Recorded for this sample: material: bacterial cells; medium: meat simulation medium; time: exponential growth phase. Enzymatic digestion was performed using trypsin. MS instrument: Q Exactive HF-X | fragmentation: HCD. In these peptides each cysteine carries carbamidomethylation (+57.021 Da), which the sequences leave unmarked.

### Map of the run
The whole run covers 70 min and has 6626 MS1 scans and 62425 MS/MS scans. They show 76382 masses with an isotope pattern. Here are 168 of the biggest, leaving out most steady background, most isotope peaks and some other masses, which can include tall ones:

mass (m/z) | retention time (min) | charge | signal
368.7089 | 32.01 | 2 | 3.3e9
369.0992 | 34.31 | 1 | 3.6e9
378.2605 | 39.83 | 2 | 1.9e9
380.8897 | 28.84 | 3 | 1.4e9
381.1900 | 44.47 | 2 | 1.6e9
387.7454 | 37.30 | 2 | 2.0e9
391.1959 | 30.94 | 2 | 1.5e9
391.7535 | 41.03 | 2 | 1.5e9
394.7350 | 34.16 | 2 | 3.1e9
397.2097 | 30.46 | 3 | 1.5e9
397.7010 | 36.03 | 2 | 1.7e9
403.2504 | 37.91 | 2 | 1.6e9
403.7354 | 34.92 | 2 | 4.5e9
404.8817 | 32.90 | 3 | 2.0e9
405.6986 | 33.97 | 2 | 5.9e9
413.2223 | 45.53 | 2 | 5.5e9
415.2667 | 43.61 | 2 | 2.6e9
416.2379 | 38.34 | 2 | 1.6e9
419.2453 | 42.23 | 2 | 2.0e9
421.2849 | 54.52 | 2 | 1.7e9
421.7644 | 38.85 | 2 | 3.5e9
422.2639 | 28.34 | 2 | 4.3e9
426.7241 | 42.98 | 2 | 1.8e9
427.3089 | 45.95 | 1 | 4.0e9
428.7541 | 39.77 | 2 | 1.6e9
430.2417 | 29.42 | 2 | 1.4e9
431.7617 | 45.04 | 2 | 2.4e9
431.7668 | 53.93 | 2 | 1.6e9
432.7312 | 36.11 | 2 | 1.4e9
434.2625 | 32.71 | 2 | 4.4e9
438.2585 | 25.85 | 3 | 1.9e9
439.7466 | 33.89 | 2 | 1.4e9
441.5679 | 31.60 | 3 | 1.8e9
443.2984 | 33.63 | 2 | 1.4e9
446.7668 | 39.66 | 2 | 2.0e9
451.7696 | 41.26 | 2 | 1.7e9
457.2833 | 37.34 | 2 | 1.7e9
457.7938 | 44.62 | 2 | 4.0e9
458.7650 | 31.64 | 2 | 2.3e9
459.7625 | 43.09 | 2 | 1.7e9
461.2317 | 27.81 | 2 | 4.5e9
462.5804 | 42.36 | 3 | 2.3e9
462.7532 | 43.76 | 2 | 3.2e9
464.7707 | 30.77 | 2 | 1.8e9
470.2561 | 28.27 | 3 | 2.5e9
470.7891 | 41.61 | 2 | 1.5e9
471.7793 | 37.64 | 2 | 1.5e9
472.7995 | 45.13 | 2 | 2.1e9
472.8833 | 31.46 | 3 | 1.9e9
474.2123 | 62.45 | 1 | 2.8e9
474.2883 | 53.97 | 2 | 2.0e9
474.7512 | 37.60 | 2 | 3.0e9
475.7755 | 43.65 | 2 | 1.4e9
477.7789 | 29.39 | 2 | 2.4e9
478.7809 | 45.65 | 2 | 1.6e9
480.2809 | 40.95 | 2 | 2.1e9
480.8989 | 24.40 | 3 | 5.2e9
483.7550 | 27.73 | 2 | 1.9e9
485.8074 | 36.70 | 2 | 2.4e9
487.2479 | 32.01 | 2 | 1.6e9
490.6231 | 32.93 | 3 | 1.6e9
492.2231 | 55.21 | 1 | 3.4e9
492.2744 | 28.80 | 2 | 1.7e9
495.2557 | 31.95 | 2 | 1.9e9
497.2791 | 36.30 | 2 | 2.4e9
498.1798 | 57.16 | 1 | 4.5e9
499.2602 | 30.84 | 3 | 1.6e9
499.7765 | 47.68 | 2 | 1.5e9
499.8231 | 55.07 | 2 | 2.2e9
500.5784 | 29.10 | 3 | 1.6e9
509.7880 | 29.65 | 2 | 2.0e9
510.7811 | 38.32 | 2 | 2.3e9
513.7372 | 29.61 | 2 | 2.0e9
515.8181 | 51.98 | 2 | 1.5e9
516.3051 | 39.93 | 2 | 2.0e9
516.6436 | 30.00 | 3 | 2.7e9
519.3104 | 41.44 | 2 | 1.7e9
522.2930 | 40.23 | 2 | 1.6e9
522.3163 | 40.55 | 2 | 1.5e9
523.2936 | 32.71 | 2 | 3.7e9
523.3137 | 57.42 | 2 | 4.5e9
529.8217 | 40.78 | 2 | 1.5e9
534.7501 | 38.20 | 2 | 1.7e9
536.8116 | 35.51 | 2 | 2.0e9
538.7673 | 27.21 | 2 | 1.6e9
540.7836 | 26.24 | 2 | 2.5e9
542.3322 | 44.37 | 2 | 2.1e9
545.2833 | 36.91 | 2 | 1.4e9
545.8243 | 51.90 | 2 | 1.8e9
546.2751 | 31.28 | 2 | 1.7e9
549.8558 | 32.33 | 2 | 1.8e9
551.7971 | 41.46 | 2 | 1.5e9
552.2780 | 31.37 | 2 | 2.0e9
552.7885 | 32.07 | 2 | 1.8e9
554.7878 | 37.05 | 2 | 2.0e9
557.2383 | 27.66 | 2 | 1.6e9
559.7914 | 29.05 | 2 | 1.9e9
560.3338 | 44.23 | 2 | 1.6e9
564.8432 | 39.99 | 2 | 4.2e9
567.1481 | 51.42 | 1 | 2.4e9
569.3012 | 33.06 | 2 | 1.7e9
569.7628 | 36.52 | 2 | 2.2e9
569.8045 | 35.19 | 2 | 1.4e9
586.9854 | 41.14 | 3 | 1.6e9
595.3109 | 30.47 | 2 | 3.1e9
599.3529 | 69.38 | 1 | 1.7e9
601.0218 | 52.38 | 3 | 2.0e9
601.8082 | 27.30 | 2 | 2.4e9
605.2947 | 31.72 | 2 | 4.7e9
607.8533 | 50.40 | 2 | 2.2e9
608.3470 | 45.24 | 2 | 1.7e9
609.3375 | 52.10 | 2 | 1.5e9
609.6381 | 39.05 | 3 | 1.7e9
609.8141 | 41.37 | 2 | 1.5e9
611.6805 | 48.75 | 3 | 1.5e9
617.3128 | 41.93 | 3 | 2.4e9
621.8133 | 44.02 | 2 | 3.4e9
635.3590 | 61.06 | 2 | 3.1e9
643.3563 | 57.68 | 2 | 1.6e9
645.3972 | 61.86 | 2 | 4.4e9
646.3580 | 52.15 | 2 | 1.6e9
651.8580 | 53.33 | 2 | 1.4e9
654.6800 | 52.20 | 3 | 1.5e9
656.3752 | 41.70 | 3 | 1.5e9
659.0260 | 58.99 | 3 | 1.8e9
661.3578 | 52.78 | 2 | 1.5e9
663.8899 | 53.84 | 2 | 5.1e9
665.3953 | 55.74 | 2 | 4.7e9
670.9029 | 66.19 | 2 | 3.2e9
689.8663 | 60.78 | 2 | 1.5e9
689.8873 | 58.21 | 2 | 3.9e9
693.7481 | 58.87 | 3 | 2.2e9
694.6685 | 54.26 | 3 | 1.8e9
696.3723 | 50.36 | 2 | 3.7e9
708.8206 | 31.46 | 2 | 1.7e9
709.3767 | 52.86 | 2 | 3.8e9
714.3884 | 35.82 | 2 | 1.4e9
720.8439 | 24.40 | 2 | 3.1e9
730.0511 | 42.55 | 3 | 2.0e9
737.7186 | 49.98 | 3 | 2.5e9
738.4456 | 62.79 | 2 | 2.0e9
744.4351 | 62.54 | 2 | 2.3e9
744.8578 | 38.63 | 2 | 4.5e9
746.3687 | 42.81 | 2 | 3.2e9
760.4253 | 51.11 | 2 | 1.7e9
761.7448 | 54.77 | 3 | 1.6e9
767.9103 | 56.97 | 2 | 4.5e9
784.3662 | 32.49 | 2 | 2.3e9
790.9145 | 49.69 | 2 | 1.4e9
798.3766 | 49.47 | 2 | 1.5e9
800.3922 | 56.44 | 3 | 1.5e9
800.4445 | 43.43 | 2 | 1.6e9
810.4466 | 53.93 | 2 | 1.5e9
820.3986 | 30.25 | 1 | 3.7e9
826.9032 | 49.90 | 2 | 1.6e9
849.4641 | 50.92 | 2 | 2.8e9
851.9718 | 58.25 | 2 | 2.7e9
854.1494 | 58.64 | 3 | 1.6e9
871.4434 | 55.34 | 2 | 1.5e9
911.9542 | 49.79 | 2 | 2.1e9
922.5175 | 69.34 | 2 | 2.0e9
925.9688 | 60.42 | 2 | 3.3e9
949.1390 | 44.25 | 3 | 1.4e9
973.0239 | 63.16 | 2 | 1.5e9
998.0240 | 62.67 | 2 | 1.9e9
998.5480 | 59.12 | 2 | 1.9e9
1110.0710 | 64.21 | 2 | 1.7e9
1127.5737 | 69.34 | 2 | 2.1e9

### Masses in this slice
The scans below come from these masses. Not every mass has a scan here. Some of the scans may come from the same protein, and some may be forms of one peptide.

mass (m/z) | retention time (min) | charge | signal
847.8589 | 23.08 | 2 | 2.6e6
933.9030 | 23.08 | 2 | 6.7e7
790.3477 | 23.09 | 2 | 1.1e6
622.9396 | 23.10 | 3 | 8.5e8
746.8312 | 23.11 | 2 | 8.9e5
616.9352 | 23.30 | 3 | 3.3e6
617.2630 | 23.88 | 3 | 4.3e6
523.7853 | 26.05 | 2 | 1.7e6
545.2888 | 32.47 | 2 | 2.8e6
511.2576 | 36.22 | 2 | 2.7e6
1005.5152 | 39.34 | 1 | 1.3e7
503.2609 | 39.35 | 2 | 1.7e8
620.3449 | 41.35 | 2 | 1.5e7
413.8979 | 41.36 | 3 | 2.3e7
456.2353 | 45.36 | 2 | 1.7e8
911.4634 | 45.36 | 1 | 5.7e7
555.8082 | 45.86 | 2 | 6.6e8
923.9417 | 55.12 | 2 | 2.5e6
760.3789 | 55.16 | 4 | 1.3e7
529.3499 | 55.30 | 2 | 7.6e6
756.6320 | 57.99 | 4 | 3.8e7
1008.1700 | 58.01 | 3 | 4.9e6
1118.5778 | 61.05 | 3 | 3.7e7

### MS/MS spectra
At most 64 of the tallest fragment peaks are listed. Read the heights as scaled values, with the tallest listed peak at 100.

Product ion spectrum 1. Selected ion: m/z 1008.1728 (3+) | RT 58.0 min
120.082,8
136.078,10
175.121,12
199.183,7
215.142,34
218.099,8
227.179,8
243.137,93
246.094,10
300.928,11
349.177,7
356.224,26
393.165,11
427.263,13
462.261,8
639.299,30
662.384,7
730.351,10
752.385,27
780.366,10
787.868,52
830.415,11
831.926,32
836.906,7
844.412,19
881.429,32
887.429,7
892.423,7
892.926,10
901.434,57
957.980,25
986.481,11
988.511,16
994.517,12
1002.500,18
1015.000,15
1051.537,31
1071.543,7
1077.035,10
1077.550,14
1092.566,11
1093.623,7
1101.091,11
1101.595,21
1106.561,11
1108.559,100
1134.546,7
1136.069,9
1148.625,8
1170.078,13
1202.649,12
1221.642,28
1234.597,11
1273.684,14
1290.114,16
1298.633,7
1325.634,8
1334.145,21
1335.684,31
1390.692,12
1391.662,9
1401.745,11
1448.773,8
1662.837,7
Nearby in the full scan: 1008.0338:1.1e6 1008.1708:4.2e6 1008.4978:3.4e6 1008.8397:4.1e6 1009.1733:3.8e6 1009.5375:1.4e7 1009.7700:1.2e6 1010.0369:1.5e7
Candidates: {"IEIAQEADHVHTDDINLGGLELGMFER": 0.99}
Source protein: YopX protein domain-containing protein (RAK27_17645, A0AAW9KEC1)
Labelled peaks:
- y10, 1108.559
- b2, 243.137
- b16(2+), 901.434
- b14(2+), 787.868
- a2, 215.142
- y7, 881.429
- y9, 1051.537
- y12, 1335.684
- y5, 639.299
- y11, 1221.642
- y6, 752.385
- b3, 356.224
- b17(2+), 957.980
- y24(2+), 1334.145
- b15(2+), 844.412
- p-NH3(3+), 1002.500
- y23-NH3(2+), 1290.114
- b19(2+), 1015.000
- y21(2+), 1170.078
- b4, 427.263
- y1, 175.121
- y25(2+), 1390.692
- y8, 994.517
- y22(2+), 1234.597
- b10, 1106.561
- b18(2+), 986.481
- b16-NH3(2+), 892.926
- y19(2+), 1077.035
- b13(2+), 730.351
- b21(2+), 1136.069
- immonium F, 120.082
- y24-NH3(2+), 1325.634
- y13, 1448.773
- b16-H2O(2+), 892.423
- b20(2+), 1071.543
- y23(2+), 1298.633
- y20(2+), 1134.546

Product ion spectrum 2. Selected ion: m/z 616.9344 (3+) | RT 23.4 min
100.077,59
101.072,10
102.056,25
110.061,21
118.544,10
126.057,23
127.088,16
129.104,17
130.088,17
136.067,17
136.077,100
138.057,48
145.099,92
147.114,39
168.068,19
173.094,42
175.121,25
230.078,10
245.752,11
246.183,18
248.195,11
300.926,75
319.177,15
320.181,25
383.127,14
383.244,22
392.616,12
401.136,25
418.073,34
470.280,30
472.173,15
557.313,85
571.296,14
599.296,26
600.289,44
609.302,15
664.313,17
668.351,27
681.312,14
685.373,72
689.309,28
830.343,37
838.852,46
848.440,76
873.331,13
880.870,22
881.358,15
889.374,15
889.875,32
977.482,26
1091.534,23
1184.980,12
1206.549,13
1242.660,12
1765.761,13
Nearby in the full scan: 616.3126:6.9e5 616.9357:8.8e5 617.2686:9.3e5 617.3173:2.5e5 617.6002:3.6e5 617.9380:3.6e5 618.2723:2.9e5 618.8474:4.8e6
Candidates: {"ATD(-18.01)SDGNDNEYQSSHVK": 0.35, "ATDSD(-18.01)GNDNEYQSSHVK": 0.35, "ATDS(-18.01)DGNDNEYQSSHVK": 0.20}
Localization is not certain.
Source protein: YopX protein domain-containing protein (RAK27_17645, A0AAW9KEC1)
Labelled peaks (best match):
- immonium Y, 136.077
- a2, 145.099
- y5, 557.313
- y7, 848.440
- y6, 685.373
- y15(2+), 838.852
- b2, 173.094
- y1, 147.114
- y15-NH3(2+), 830.343
- y4, 470.280
- y12(2+), 689.309
- y6-NH3, 668.351
- y8, 977.482
- int(TD(-18.01)SD), 401.136
- immonium E, 102.056
- y9, 1091.534
- y3, 383.244
- y16-NH3(2+), 880.870
- y2, 246.183
- y1-H2O, 129.104
- y1-NH3, 130.088
- b5, 472.173
- y16(2+), 889.374
- y10, 1206.549
- int(ND), 230.078
- immonium Q, 101.072

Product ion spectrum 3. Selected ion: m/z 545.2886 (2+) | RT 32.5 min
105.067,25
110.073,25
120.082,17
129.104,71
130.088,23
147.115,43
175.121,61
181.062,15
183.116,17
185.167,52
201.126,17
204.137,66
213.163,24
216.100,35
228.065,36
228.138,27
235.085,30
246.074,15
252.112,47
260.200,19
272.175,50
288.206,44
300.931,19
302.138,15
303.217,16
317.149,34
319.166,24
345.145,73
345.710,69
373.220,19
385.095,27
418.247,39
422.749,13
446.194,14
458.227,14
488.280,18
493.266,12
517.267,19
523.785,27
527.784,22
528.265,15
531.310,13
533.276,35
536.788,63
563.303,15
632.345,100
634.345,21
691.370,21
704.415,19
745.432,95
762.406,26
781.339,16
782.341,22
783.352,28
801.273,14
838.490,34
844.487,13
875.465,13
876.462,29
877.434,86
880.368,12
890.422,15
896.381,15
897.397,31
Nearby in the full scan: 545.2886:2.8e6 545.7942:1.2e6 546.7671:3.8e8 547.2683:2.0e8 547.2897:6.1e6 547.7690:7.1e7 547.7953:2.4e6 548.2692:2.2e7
Candidates: {"(+43.01)-SDVIVDKDR": 0.85}
Source protein: YopX protein domain-containing protein (RAK27_17645, A0AAW9KEC1)
Labelled peaks:
- y5, 632.345
- y6, 745.432
- b3, 345.145
- y1, 175.121
- y3, 418.247
- b2-H2O, 228.065
- y4, 533.276
- a3, 317.149
- y6(2+), 373.220
- b2, 246.074
- b4, 458.227
- y7(2+), 422.749
- y7, 844.487

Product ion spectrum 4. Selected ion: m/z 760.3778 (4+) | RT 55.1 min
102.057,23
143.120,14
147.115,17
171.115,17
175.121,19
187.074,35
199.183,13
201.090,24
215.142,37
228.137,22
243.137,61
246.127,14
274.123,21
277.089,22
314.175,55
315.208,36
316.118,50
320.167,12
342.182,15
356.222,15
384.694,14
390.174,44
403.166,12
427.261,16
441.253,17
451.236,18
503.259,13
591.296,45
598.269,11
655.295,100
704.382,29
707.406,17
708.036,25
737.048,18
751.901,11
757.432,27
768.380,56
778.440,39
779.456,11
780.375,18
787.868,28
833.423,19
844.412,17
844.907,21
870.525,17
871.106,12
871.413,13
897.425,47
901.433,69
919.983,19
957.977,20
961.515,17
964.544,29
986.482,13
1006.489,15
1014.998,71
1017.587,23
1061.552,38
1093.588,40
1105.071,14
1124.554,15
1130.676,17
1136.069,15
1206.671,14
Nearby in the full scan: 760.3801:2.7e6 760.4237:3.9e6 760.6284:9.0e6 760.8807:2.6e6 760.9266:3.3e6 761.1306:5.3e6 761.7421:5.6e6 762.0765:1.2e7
Against scan 1, the neutral mass is about 15.99 Da heavier. Shared peaks include that scan's b14(2+), b15(2+), b16(2+), b17(2+), b18(2+), b19(2+), b21(2+) and y1. Shifted by that mass: scan 1's y5 to 655.295, y6 to 768.380, y7 to 897.425, y10 to 1124.554.
Candidates: {"IEIAQEADHVHTDDINLGGLELGM(+15.99)FER": 0.99}
Source protein: YopX protein domain-containing protein (RAK27_17645, A0AAW9KEC1)
Labelled peaks:
- y5, 655.295
- b19(2+), 1014.998
- b16(2+), 901.433
- b2, 243.137
- y6, 768.380
- int(EAD), 316.118
- y7, 897.425
- y5-CH4SO, 591.296
- a2, 215.142
- int(AD), 187.074
- y6-CH4SO, 704.382
- b14(2+), 787.868
- immonium E, 102.057
- int(IN), 228.137
- b15(2+) M+1, 844.907
- b17(2+), 957.977
- y7-CH4SO, 833.423
- y1, 175.121
- y3, 451.236
- b15(2+), 844.412
- int(LG), 171.115
- b4, 427.261
- b19-NH3(2+), 1006.489
- y10, 1124.554
- int(NLGG), 342.182
- b3, 356.222
- b21(2+), 1136.069
- y6(2+), 384.694
- int(LG-CO), 143.120
- y23(3+), 871.413
- b18(2+), 986.482
- y4, 598.269
Likely also present: AELIESVATSTGLTK/2 at m/z 760.42, with y1 147.115, b2 201.090, b3 314.175, y7 707.406, y8 778.440, y10 964.544, y11 1093.588, y12 1206.671

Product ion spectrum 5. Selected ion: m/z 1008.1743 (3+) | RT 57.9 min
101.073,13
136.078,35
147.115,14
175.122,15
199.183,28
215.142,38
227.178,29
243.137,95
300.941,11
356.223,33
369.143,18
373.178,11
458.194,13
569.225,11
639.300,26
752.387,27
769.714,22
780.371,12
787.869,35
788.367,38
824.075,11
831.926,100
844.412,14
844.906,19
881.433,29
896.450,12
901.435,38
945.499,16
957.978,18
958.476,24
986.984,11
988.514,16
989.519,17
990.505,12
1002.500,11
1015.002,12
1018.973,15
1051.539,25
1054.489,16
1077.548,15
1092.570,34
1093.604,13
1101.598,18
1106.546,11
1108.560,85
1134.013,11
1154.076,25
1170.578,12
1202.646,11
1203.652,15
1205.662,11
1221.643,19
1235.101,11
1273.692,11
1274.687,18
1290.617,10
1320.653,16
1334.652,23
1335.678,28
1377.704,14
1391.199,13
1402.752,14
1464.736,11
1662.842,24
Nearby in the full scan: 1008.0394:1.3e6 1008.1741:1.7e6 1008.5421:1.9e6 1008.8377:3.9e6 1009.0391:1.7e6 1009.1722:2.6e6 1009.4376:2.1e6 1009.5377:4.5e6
Same precursor as scan 1 and at about the same time. Shared peaks include that scan's b19(2+), y1, y5, y6, y7, y9, y10 and y11.
Candidates: {"IEIAQEADHVHTDDINLGGLELGMFER": 0.99}
Source protein: YopX protein domain-containing protein (RAK27_17645, A0AAW9KEC1)
Labelled peaks:
- b2, 243.137
- y10, 1108.560
- b14(2+) M+1, 788.367
- a2, 215.142
- b16(2+), 901.435
- b14(2+), 787.869
- b3, 356.223
- y7, 881.433
- y6, 752.387
- y5, 639.300
- y9, 1051.539
- b17(2+) M+1, 958.476
- b15(2+) M+1, 844.906
- y11, 1221.643
- b17(2+), 957.978
- y1, 175.122
- b15(2+), 844.412
- immonium Q, 101.073
- int(DDIN), 458.194
- b19(2+), 1015.002
- p-NH3(3+), 1002.500

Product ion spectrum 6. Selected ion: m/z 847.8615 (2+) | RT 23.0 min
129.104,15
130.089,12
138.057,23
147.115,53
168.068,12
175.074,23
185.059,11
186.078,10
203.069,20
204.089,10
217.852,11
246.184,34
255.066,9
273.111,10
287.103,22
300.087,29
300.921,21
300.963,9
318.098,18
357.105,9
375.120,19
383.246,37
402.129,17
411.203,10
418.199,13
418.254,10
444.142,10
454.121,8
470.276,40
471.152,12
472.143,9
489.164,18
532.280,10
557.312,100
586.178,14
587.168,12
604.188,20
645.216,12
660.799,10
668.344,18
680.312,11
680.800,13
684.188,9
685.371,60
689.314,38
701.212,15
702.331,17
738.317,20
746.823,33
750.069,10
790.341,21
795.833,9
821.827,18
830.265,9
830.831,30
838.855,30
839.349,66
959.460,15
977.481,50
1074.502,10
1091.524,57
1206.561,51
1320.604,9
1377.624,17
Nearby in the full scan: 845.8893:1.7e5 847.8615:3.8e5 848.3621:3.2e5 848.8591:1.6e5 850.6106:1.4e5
Candidates: {"DSDGNDNEYQSSHVK": 0.99}
Source protein: YopX protein domain-containing protein (RAK27_17645, A0AAW9KEC1)
Labelled peaks:
- y5, 557.312
- p-NH3(2+), 839.349
- y6, 685.371
- y9, 1091.524
- y1, 147.115
- y10, 1206.561
- y8, 977.481
- y4, 470.276
- y12(2+), 689.314
- y3, 383.246
- y2, 246.184
- y13(2+), 746.823
- p-H2O(2+), 838.855
- b3-H2O, 300.087
- a2, 175.074
- int(DGN), 287.103
- y14(2+), 790.341
- b6, 604.188
- b2, 203.069
- y13-NH3(2+), 738.317
- b4, 375.120
- b3, 318.098
- b5, 489.164
- y6-NH3, 668.344
- int(DGND), 402.129
- y12, 1377.624
- y8-H2O, 959.460
- y1-H2O, 129.104
- b7-NH3, 701.212
- b6-H2O, 586.178
- y12-NH3(2+), 680.800
- b5-H2O, 471.152
- b6-NH3, 587.168
- y1-NH3, 130.089
- b2-H2O, 185.059
- y12-H2O(2+), 680.312
- y9-NH3, 1074.502
- y11(2+), 660.799
- int(SSHV), 411.203
- b5-NH3, 472.143
- b4-H2O, 357.105
- y11, 1320.604

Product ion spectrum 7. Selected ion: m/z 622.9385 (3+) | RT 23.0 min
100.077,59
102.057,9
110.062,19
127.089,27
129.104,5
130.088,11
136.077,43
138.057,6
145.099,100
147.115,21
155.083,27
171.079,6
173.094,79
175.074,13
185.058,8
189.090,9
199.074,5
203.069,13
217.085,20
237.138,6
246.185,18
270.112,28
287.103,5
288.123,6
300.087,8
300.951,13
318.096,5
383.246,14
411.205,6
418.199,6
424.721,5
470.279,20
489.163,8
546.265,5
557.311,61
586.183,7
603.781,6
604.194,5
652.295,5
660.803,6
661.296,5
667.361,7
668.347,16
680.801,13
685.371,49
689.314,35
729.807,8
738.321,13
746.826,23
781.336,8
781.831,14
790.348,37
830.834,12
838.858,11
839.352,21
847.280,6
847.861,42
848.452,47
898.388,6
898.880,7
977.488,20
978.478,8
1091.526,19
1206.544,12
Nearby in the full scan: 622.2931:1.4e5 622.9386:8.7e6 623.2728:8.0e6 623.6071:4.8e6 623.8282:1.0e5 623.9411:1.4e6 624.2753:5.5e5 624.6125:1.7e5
Against scan 6, this peptide measures about 172.09 Da heavier. The two peak together, so the shorter may have broken off the longer in the ion source. Recurring here: that scan's y6, y8, y9, y10, y11(2+), y12(2+), y13(2+) and y14(2+).
Candidates: {"ATDSDGNDNEYQSSHVK": 0.99}
Source protein: YopX protein domain-containing protein (RAK27_17645, A0AAW9KEC1)
Labelled peaks:
- a2, 145.099
- b2, 173.094
- y5, 557.311
- y6, 685.371
- immonium Y, 136.077
- y15(2+), 847.861
- y14(2+), 790.348
- y12(2+), 689.314
- b3-H2O, 270.112
- b2-H2O, 155.083
- y13(2+), 746.826
- y15-NH3(2+), 839.352
- y1, 147.115
- y8, 977.488
- y4, 470.279
- int(TD), 217.085
- y9, 1091.526
- y2, 246.185
- y6-NH3, 668.347
- y14-NH3(2+), 781.831
- y3, 383.246
- int(DS), 203.069
- y12-NH3(2+), 680.801
- y13-NH3(2+), 738.321
- int(SS), 175.074
- y10, 1206.544
- y1-NH3, 130.088
- y15-H2O(2+), 838.858
- immonium E, 102.057
- int(TD-CO), 189.090
- int(DS-H2O), 185.058
- y14-H2O(2+), 781.336
- int(DSD-H2O), 300.087
- y6-H2O, 667.361
- int(SSHV), 411.205
- y11(2+), 660.803
- int(HV), 237.138
- y10(2+), 603.781
- y16(2+), 898.388
- b3, 288.123
- y1-H2O, 129.104
- int(TD-H2O), 199.074
- y9(2+), 546.265
- y7(2+), 424.721
- int(DSD), 318.096
- int(DGN), 287.103
- y11-NH3(2+), 652.295

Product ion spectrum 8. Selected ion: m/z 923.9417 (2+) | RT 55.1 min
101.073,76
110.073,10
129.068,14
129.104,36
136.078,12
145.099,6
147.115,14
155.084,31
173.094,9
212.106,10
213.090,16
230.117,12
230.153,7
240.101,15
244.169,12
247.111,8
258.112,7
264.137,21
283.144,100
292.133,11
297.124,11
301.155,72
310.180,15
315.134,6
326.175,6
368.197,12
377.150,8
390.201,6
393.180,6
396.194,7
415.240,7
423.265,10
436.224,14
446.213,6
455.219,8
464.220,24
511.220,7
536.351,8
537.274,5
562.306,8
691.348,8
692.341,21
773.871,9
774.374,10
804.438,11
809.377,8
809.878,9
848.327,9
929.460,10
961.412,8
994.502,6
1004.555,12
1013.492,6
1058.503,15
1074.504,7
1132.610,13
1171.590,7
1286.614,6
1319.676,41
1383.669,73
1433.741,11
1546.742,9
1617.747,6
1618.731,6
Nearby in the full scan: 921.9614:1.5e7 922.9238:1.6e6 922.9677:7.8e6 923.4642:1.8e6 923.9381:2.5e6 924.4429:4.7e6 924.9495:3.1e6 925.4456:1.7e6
Candidates: {"ATQYPDIEM(+15.99)MDILYK": 0.50, "ATQYPDIEMM(+15.99)DILYK": 0.40}
Localization is not certain.
Source protein: YopX protein domain-containing protein (RAK27_17645, A0AAW9KEC1)
Labelled peaks (best match):
- b3-H2O, 283.144
- immonium Q, 101.073
- y11, 1383.669
- b3, 301.155
- y11-CH4SO, 1319.676
- y1-H2O, 129.104
- b2-H2O, 155.084
- b4, 464.220
- y11(2+), 692.341
- int(QY-CO), 264.137
- int(PD), 213.090
- y2, 310.180
- y8, 1058.503
- y1, 147.115
- a4, 436.224
- int(TQ), 230.117
- immonium Y, 136.078
- int(QY), 292.133
- y3, 423.265
- y12(2+) M+1, 774.374
- int(TQ-H2O), 212.106
- y7, 929.460
- y12, 1546.742
- y12(2+), 773.871
- b2, 173.094
- int(PDIE), 455.219
- y4, 536.351
- y9, 1171.590
- b4-H2O, 446.213
- a2, 145.099
- y10, 1286.614
- int(PDI), 326.175
- y8-CH4SO, 994.502
- int(TQY), 393.180

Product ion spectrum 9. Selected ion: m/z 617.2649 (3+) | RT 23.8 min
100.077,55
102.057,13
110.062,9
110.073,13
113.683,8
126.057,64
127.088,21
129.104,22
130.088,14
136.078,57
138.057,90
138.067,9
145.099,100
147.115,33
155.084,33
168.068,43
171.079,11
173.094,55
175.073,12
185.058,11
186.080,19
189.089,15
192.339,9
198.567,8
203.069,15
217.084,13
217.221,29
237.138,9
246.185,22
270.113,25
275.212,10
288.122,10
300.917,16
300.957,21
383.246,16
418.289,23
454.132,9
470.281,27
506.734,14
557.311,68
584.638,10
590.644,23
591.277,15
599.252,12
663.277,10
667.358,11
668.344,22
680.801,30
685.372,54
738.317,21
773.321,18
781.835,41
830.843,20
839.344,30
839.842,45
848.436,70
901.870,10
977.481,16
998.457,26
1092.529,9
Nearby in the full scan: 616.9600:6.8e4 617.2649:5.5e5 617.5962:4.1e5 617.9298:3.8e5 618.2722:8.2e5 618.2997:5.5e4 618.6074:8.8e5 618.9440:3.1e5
Candidates: {"ATDSDGN(-17.03)DNEYQSSHVK": 0.35, "ATDSDGNDN(-17.03)EYQSSHVK": 0.35}
Localization is not certain.
Source protein: YopX protein domain-containing protein (RAK27_17645, A0AAW9KEC1), if the peptide is right
Labelled peaks (best match):
- a2, 145.099
- y7, 848.436
- y5, 557.311
- immonium Y, 136.078
- b2, 173.094
- y6, 685.372
- y15(2+) M+1, 839.842
- y14(2+), 781.835
- y1, 147.115
- b2-H2O, 155.084
- y12(2+), 680.801
- y15(2+), 839.344
- y4, 470.281
- b3-H2O, 270.113
- y6-NH3, 668.344
- y1-H2O, 129.104
- y2, 246.185
- y13(2+), 738.317
- y15-NH3(2+), 830.843
- y14-NH3(2+), 773.321
- y3, 383.246
- y8, 977.481
- int(TD-CO), 189.089
- int(DS), 203.069
- y1-NH3, 130.088
- int(TD), 217.084
- immonium H, 110.073
- immonium E, 102.057
- int(SS), 175.073
- int(DS-H2O), 185.058
- y6-H2O, 667.358
- b3, 288.122
- int(HV), 237.138

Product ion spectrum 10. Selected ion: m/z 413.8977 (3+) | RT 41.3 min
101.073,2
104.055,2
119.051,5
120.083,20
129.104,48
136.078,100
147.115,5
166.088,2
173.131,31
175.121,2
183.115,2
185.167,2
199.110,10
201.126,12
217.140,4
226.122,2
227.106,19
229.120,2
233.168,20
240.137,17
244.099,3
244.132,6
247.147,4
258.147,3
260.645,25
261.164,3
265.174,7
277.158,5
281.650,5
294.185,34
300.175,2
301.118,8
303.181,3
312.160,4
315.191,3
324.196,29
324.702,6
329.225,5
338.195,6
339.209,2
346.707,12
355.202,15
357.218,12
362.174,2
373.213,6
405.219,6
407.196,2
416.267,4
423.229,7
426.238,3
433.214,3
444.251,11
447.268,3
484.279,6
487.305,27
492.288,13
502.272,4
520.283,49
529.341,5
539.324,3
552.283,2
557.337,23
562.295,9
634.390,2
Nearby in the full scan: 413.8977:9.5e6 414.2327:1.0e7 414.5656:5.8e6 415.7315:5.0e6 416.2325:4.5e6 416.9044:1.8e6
Candidates: {"TVKDLYPEKF": 0.99}
Source protein: YopX protein domain-containing protein (RAK27_17645, A0AAW9KEC1)
Labelled peaks:
- immonium Y, 136.078
- y4, 520.283
- y2, 294.185
- a2, 173.131
- y4(2+), 260.645
- b5, 557.337
- immonium F, 120.083
- int(PE), 227.106
- int(EK-H2O), 240.137
- int(PEK), 355.202
- int(KDL), 357.218
- b2, 201.126
- b4, 444.251
- int(PE-CO), 199.110
- y3, 423.229
- int(KD), 244.132
- y3-H2O, 405.219
- a5, 529.341
- y2-NH3, 277.158
- b3, 329.225
- y4-H2O, 502.272
- b5-H2O, 539.324
- b4-H2O, 426.238
- int(EK), 258.147
- y1, 166.088
- int(DL), 229.120
- b2-H2O, 183.115

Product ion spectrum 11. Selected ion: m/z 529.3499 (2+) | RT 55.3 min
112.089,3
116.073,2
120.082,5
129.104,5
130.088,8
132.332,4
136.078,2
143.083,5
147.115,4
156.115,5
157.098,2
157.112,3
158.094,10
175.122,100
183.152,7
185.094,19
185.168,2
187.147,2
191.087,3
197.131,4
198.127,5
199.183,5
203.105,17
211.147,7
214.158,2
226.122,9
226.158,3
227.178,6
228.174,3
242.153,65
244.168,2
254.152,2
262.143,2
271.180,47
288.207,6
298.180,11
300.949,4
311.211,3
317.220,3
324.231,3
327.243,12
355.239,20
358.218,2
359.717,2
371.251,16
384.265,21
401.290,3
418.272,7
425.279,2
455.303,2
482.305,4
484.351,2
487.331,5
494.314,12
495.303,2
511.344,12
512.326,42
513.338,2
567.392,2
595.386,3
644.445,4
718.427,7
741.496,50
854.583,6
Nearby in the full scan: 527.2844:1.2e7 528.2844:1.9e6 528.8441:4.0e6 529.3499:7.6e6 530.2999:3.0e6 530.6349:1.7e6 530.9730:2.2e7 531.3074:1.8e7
Candidates: no reliable match

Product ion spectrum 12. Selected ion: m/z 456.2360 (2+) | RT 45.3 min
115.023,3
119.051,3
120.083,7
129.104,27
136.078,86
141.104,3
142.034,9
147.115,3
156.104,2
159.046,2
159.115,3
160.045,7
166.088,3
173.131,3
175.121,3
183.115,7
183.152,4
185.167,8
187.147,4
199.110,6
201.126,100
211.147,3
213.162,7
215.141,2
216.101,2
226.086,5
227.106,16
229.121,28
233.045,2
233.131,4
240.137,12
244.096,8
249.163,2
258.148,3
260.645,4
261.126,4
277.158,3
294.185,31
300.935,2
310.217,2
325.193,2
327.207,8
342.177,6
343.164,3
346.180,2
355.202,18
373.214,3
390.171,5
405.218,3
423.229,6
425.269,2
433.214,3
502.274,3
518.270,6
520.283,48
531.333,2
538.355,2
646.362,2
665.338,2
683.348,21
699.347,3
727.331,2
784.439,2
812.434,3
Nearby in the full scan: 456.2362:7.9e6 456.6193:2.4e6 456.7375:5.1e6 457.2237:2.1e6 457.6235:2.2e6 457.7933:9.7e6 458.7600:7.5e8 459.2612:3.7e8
Relative to scan 10, the neutral mass is about 328.21 Da lighter. The peaks in common include scan 10's y1, y2, y3, y4 and y4(2+). Shifted by that mass: scan 10's b5 to 229.121 (b2 here).
Candidates: {"DLYPEKF": 0.98}
Source protein: YopX protein domain-containing protein (RAK27_17645, A0AAW9KEC1)
Labelled peaks:
- a2, 201.126
- immonium Y, 136.078
- y4, 520.283
- y2, 294.185
- b2, 229.121
- y5, 683.348
- int(PEK), 355.202
- int(PE), 227.106
- int(EK-H2O), 240.137
- immonium F, 120.083
- int(YPEK), 518.270
- int(PE-CO), 199.110
- y5(2+), 342.177
- y3, 423.229
- int(YPE), 390.171
- y4(2+), 260.645
- int(YP-CO), 233.131
- int(YP), 261.126
- y3-H2O, 405.218
- y2-NH3, 277.158
- int(EK), 258.148
- y1, 166.088
- y4-H2O, 502.274
- y5-H2O, 665.338

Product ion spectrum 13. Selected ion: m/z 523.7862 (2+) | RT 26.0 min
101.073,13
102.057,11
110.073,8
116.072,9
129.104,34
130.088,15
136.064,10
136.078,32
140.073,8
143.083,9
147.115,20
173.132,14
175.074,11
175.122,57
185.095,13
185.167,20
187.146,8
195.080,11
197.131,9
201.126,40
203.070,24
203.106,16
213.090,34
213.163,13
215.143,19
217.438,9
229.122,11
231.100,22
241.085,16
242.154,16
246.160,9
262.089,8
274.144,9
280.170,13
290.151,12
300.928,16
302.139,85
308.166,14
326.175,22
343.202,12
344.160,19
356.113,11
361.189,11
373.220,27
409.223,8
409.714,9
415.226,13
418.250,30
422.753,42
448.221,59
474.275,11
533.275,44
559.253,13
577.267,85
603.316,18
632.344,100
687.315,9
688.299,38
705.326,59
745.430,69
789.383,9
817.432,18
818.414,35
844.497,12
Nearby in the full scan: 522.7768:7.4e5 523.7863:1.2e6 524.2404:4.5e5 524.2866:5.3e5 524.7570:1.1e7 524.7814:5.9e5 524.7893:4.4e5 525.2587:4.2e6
Compared with scan 3, the neutral mass is about 43.00 Da lighter. The peaks in common include scan 3's y1, y3, y4, y5, y6, y6(2+), y7 and y7(2+). Shifted by that mass: scan 3's b2 to 203.070, b3 to 302.139, b4 to 415.226.
Candidates: {"SDVIVDKDR": 0.99}
Source protein: YopX protein domain-containing protein (RAK27_17645, A0AAW9KEC1)
Labelled peaks:
- y5, 632.344
- b3, 302.139
- y6, 745.430
- y1, 175.122
- y4, 533.275
- y7(2+), 422.753
- y3, 418.250
- y6(2+), 373.220
- b2, 203.070
- y5-NH3(2+), 308.166
- b4, 415.226
- y7, 844.497
- y2, 290.151
- int(VDK), 343.202
- a2, 175.074
- a3, 274.144

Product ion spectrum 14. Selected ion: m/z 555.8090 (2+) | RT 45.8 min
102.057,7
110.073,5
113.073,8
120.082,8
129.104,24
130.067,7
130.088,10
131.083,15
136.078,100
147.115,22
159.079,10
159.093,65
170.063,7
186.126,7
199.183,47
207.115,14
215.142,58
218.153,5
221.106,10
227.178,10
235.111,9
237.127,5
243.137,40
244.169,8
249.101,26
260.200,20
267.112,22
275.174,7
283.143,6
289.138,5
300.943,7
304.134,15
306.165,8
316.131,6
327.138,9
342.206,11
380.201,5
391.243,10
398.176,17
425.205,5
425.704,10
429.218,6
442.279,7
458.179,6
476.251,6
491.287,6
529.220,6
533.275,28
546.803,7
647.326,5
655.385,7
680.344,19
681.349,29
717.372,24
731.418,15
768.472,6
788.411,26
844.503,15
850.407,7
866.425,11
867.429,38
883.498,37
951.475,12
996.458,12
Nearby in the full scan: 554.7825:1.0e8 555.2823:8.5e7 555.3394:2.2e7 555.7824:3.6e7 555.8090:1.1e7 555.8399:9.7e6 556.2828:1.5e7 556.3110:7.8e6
Candidates: {"EHIGDLWIK": 0.99}
Source protein: YopX protein domain-containing protein (RAK27_17645, A0AAW9KEC1)
Labelled peaks:
- immonium W, 159.093
- b2-H2O, 249.101
- y1-H2O, 129.104
- y1, 147.115
- b2, 267.112
- y2, 260.200
- y6, 731.418
- y7, 844.503
- y1-NH3, 130.088
- a1, 102.057
- p-H2O(2+), 546.803
- y8(2+), 491.287
- b3, 380.201
- b6-H2O, 647.326
- immonium H, 110.073
Likely also present: LIDIVNPTPK/2 at m/z 555.34, with b2 227.178, y2 244.169, b3 342.206, y6 655.385, y7 768.472, y8 883.498

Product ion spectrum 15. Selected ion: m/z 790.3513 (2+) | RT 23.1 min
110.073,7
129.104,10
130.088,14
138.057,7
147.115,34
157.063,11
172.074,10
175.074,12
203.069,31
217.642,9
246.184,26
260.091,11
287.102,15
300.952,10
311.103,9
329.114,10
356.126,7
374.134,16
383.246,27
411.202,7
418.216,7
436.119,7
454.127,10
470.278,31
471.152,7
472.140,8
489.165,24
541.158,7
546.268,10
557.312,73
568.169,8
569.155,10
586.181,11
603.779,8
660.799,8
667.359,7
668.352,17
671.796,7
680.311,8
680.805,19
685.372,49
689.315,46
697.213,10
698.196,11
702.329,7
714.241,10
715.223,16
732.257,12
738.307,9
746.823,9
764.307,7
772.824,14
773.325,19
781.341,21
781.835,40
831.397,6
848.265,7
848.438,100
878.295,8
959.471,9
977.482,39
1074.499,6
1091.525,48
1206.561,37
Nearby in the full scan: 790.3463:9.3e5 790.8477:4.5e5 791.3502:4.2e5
Compared with scan 6, the neutral mass is about 115.02 Da lighter. The two peak together, so the shorter may have broken off the longer in the ion source. The peaks in common include scan 6's y5, y6, y8, y9, y10, y11(2+), y12(2+) and y13(2+). Moved by the same mass: scan 6's b5 to 374.134 (b4 here), b6 to 489.165 (b5 here).
Candidates: {"SDGNDNEYQSSHVK": 0.90}
Source protein: YopX protein domain-containing protein (RAK27_17645, A0AAW9KEC1)
Labelled peaks:
- y7, 848.438
- y5, 557.312
- y6, 685.372
- y9, 1091.525
- y12(2+), 689.315
- p-NH3(2+), 781.835
- y8, 977.482
- y10, 1206.561
- y1, 147.115
- b2, 203.069
- y4, 470.278
- y3, 383.246
- y2, 246.184
- b5, 489.165
- p-H2O(2+), 781.341
- y12-NH3(2+), 680.805
- b7-NH3, 715.223
- b4, 374.134
- int(DGN), 287.102
- y1-NH3, 130.088
- b7, 732.257
- a2, 175.074
- b6-NH3, 586.181
- b3, 260.091
- int(GN), 172.074
- y1-H2O, 129.104
- y9(2+), 546.268
- b7-H2O, 714.241
- y8-H2O, 959.471
- y13(2+), 746.823
- b8-NH3, 878.295
- y12-H2O(2+), 680.311
- y11(2+), 660.799
- y10(2+), 603.779
- b5-NH3, 472.140
- b5-H2O, 471.152
- y6-H2O, 667.359
- b4-H2O, 356.126
- immonium H, 110.073
- int(SSHV), 411.202
- y9-NH3, 1074.499

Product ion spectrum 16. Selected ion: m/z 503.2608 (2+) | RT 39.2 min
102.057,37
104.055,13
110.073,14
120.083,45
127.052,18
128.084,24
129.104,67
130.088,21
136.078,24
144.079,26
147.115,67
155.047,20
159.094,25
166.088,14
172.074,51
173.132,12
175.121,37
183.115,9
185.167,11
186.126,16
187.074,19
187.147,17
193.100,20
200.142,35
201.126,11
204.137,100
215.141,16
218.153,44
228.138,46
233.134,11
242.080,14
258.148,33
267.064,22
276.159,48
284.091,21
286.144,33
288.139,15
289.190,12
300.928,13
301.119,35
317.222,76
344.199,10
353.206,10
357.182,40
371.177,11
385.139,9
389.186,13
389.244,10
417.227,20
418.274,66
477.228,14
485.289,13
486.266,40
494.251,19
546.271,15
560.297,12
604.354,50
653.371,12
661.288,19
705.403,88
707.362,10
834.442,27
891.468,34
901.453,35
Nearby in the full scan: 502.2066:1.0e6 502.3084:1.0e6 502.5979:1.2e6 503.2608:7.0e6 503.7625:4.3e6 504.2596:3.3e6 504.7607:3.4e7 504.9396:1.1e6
Candidates: {"NGETWTIGK": 0.99}
Source protein: YopX protein domain-containing protein (RAK27_17645, A0AAW9KEC1)
Labelled peaks:
- y2, 204.137
- y6, 705.403
- y3, 317.222
- y1-H2O, 129.104
- y1, 147.115
- y4, 418.274
- b2, 172.074
- y5, 604.354
- immonium E, 102.057
- b3, 301.119
- y8, 891.468
- y7, 834.442
- a2, 144.079
- immonium W, 159.094
- b3-NH3, 284.091
- y1-NH3, 130.088
- b2-NH3, 155.047
- int(GE), 187.074
- p-H2O(2+), 494.251
- int(TI-CO), 187.147
- y2-H2O, 186.126
- int(TI), 215.141
- int(TW), 288.139
- int(TWT), 389.186
- int(TWT-H2O), 371.177
- y4-NH3(2+), 201.126
- y6(2+), 353.206
- y6-H2O(2+), 344.199
- b4-NH3, 385.139

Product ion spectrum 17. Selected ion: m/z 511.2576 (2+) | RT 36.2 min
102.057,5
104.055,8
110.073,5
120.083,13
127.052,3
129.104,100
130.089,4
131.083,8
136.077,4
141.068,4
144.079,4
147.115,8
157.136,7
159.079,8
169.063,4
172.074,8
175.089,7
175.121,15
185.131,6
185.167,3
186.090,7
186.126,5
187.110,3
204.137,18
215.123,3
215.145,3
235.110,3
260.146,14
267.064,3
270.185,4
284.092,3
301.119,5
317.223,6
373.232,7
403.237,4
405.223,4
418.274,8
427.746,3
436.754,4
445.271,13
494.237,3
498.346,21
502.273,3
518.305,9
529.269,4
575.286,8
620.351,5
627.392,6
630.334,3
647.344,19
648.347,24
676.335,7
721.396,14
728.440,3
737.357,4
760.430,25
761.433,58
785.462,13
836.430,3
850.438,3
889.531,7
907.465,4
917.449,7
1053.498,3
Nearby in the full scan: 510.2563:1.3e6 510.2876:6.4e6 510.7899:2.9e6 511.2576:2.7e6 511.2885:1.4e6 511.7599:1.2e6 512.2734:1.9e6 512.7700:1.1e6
Candidates: {"NGETW(+15.99)TIGK": 0.40}
Source protein: YopX protein domain-containing protein (RAK27_17645, A0AAW9KEC1), if the peptide is right
Labelled peaks:
- y1-H2O, 129.104
- y2, 204.137
- y6, 721.396
- y1, 147.115
- b2, 172.074
- y4, 418.274
- y3, 317.223
- y5, 620.351
- y2-H2O, 186.126
- immonium E, 102.057
- b3, 301.119
- y1-NH3, 130.089
- y8, 907.465
- a2, 144.079
- y2-NH3, 187.110
- b3-NH3, 284.092
- y7, 850.438

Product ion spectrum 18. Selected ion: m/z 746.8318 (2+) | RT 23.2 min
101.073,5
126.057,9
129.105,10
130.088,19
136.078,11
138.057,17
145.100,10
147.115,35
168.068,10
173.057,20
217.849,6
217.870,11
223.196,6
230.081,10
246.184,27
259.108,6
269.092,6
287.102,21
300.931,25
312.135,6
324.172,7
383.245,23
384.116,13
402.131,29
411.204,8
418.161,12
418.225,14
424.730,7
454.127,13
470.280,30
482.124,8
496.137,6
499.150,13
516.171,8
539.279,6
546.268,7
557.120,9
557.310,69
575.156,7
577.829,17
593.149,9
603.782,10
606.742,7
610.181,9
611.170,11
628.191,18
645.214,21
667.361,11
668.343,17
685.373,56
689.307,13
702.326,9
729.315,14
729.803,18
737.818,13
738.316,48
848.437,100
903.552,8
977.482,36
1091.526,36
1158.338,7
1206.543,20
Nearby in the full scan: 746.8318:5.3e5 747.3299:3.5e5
Against scan 15, the neutral mass is about 87.04 Da lighter. The two peak together, so the shorter may have broken off the longer in the ion source. The peaks in common include scan 15's y6, y7, y8, y9, y9(2+), y10, y10(2+) and y12(2+). Moved by the same mass: that scan's b3 to 173.057 (b2 here), b4 to 287.102 (b3 here), b5 to 402.131 (b4 here), b7 to 645.214 (b6 here).
Candidates: {"DGNDNEYQSSHVK": 0.99}
Source protein: YopX protein domain-containing protein (RAK27_17645, A0AAW9KEC1)
Labelled peaks:
- y7, 848.437
- y5, 557.310
- y6, 685.373
- p-NH3(2+), 738.316
- y8, 977.482
- y9, 1091.526
- y1, 147.115
- y4, 470.280
- b4, 402.131
- y2, 246.184
- y3, 383.245
- b3, 287.102
- b6, 645.214
- b2, 173.057
- y10, 1206.543
- y1-NH3, 130.088
- b6-NH3, 628.191
- y6-NH3, 668.343
- p-H2O(2+), 737.818
- y12(2+), 689.307
- b4-H2O, 384.116
- b5-NH3, 499.150
- y6-H2O, 667.361
- immonium Y, 136.078
- y1-H2O, 129.105
- int(ND), 230.081
- y10(2+), 603.782
- b5, 516.171
- int(SSHV), 411.204
- int(SHV), 324.172
- y9(2+), 546.268
- a3, 259.108
- int(SSH), 312.135
- b3-H2O, 269.092
- immonium Q, 101.073

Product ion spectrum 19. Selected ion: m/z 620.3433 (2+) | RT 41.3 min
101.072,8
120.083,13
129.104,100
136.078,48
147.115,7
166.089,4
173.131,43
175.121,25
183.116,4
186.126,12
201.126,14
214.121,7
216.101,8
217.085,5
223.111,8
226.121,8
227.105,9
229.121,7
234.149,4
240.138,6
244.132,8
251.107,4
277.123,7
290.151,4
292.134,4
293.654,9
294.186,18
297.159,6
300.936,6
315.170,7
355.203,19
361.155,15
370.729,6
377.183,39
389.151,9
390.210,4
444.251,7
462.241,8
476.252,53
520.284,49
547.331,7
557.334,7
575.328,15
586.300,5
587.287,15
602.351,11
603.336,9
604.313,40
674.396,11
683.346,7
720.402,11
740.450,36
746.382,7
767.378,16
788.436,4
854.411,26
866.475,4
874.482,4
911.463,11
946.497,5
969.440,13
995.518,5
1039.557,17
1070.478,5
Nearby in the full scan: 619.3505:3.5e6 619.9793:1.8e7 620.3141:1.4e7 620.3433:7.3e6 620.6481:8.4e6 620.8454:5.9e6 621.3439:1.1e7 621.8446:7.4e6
Same neutral mass as scan 10, at another charge and at about the same time. Shared peaks include scan 10's b2, b4, b5, y1, y2 and y4.
Candidates: {"TVKDLYPEKF": 0.99}
Source protein: YopX protein domain-containing protein (RAK27_17645, A0AAW9KEC1)
Labelled peaks:
- y4, 520.284
- immonium Y, 136.078
- a2, 173.131
- int(PEK), 355.203
- y2, 294.186
- y8, 1039.557
- b2, 201.126
- immonium F, 120.083
- y7, 911.463
- b6, 720.402
- y5, 683.346
- b5, 557.334
- b4, 444.251
- b8, 946.497
- b2-H2O, 183.116
- y1, 166.089
- y6-NH3(2+), 390.210
Likely also present: GKEFIVNTDSYQVSDR/3 at m/z 619.98, with y1 175.121, b2 186.126, y2 290.151, b3 315.170, y3 377.183, b4 462.241, y4 476.252, b5 575.328, y5 604.313, b6 674.396, y6 767.378, b7 788.436, y7 854.411, y8 969.440

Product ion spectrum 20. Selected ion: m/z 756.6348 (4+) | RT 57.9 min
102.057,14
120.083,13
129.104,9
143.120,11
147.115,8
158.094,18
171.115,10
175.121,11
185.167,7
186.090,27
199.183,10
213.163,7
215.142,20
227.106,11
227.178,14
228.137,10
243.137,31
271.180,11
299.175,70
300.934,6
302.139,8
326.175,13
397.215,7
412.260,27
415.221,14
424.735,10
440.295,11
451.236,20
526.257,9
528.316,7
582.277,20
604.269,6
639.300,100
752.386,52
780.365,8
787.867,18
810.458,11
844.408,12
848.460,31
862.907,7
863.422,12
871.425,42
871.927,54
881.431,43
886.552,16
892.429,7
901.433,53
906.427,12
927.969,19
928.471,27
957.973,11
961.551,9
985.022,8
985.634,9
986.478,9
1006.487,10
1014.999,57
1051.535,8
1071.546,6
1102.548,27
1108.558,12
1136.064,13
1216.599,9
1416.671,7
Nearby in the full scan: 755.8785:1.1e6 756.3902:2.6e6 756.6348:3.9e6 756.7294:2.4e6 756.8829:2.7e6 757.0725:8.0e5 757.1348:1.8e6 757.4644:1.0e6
Candidates: {"IEIAQEADHVHTDDINLGGLELGMFER with an M+1 precursor": 0.99}
Source protein: YopX protein domain-containing protein (RAK27_17645, A0AAW9KEC1)
Labelled peaks:
- y5, 639.300
- b19(2+), 1014.999
- b16(2+), 901.433
- y6, 752.386
- y7, 881.431
- b2, 243.137
- y4, 582.277
- y3, 451.236
- a2, 215.142
- y1-NH3, 158.094
- b14(2+), 787.867
- immonium E, 102.057
- b21(2+), 1136.064
- immonium F, 120.083
- b15(2+), 844.408
- y10, 1108.558
- y7-H2O, 863.422
- y1, 175.121
- b17(2+), 957.973
- int(LG-CO), 143.120
- int(LG), 171.115
- b19-NH3(2+), 1006.487
- int(IN), 228.137
- b18(2+), 986.478
- y9, 1051.535
- b16-H2O(2+), 892.429
- b20(2+), 1071.546

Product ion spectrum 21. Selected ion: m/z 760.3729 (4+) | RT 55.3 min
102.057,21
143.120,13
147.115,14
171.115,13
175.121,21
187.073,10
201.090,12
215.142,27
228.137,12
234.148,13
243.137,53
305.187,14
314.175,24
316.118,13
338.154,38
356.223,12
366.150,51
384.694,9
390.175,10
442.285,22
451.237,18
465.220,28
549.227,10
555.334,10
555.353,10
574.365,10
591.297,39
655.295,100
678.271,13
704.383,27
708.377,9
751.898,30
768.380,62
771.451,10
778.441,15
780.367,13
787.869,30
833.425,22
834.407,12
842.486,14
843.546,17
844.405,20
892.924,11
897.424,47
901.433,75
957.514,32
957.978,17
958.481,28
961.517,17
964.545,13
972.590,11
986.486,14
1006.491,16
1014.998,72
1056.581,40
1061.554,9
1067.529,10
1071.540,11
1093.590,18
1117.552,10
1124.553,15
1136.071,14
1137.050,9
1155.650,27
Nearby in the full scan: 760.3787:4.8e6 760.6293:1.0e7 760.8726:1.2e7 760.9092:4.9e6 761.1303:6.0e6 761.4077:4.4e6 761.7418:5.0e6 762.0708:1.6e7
The same precursor as scan 4 and at about the same time. The peaks in common include that scan's b21(2+), y1, y3, y5, y6, y6(2+), y7 and y10.
Candidates: {"IEIAQEADHVHTDDINLGGLELGM(+15.99)FER": 0.90}
Source protein: YopX protein domain-containing protein (RAK27_17645, A0AAW9KEC1)
Labelled peaks:
- y5, 655.295
- b16(2+), 901.433
- b19(2+), 1014.998
- y6, 768.380
- b2, 243.137
- y7, 897.424
- y5-CH4SO, 591.297
- b14(2+), 787.869
- int(LGM(+15.99)F), 465.220
- b17(2+) M+1, 958.481
- a2, 215.142
- y6-CH4SO, 704.383
- y7-CH4SO, 833.425
- y1, 175.121
- immonium E, 102.057
- b15(2+), 844.405
- y3, 451.237
- b17(2+), 957.978
- b19-NH3(2+), 1006.491
- y10, 1124.553
- b21(2+), 1136.071
- b18(2+), 986.486
- int(EAD), 316.118
- int(LG), 171.115
- int(LG-CO), 143.120
- int(IN), 228.137
- b3, 356.223
- b16-NH3(2+), 892.924
- b20(2+), 1071.540
- int(AD), 187.073
- y9, 1067.529
- y6(2+), 384.694
Likely also present: AELIESVATSTGLTK/2 at m/z 760.42, with y1 147.115, b2 201.090, b3 314.175, y8 778.441, y10 964.545, y11 1093.590

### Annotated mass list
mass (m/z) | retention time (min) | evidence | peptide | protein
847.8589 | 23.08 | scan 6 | DSDGNDNEYQSSHVK | YopX protein domain-containing protein (A0AAW9KEC1)
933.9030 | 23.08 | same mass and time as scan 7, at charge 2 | ATDSDGNDNEYQSSHVK | YopX protein domain-containing protein (A0AAW9KEC1)
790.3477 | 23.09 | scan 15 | SDGNDNEYQSSHVK | YopX protein domain-containing protein (A0AAW9KEC1)
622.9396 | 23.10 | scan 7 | ATDSDGNDNEYQSSHVK | YopX protein domain-containing protein (A0AAW9KEC1)
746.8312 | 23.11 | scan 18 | DGNDNEYQSSHVK | YopX protein domain-containing protein (A0AAW9KEC1)
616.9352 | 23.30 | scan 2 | ATD(-18.01)SDGNDNEYQSSHVK (site uncertain) | YopX protein domain-containing protein (A0AAW9KEC1)
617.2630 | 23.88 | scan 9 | ATDSDGN(-17.03)DNEYQSSHVK (only a guess) | YopX protein domain-containing protein (A0AAW9KEC1), if the peptide is right
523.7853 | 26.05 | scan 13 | SDVIVDKDR | YopX protein domain-containing protein (A0AAW9KEC1)
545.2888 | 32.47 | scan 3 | (+43.01)-SDVIVDKDR | YopX protein domain-containing protein (A0AAW9KEC1)
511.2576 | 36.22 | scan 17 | NGETW(+15.99)TIGK (only a guess) | YopX protein domain-containing protein (A0AAW9KEC1), if the peptide is right
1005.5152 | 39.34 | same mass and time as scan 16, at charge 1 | NGETWTIGK | YopX protein domain-containing protein (A0AAW9KEC1)
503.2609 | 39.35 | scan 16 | NGETWTIGK | YopX protein domain-containing protein (A0AAW9KEC1)
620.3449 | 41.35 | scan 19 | TVKDLYPEKF | YopX protein domain-containing protein (A0AAW9KEC1)
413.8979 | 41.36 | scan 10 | TVKDLYPEKF | YopX protein domain-containing protein (A0AAW9KEC1)
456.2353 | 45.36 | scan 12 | DLYPEKF | YopX protein domain-containing protein (A0AAW9KEC1)
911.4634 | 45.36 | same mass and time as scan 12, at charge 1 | DLYPEKF | YopX protein domain-containing protein (A0AAW9KEC1)
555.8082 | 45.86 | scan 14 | EHIGDLWIK | YopX protein domain-containing protein (A0AAW9KEC1)
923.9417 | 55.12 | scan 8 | ATQYPDIEM(+15.99)MDILYK (site uncertain) | YopX protein domain-containing protein (A0AAW9KEC1)
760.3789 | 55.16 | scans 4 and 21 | IEIAQEADHVHTDDINLGGLELGM(+15.99)FER | YopX protein domain-containing protein (A0AAW9KEC1)
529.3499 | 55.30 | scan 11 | unknown | -
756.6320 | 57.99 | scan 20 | IEIAQEADHVHTDDINLGGLELGMFER with an M+1 precursor | YopX protein domain-containing protein (A0AAW9KEC1)
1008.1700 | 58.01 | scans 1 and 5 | IEIAQEADHVHTDDINLGGLELGMFER | YopX protein domain-containing protein (A0AAW9KEC1)
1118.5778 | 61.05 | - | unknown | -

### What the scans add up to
- Scans 1, 2, 3, 4, 5, 6, 7, 8, 10, 12, 13, 14, 15, 16, 18, 19, 20 and 21: 11 peptides of YopX protein domain-containing protein (RAK27_17645, A0AAW9KEC1). These scans cover residues 14-31, 56-97, 104-112, 119-135 and 148-157 of its 157 residues. Scans 9 and 17 may belong here too.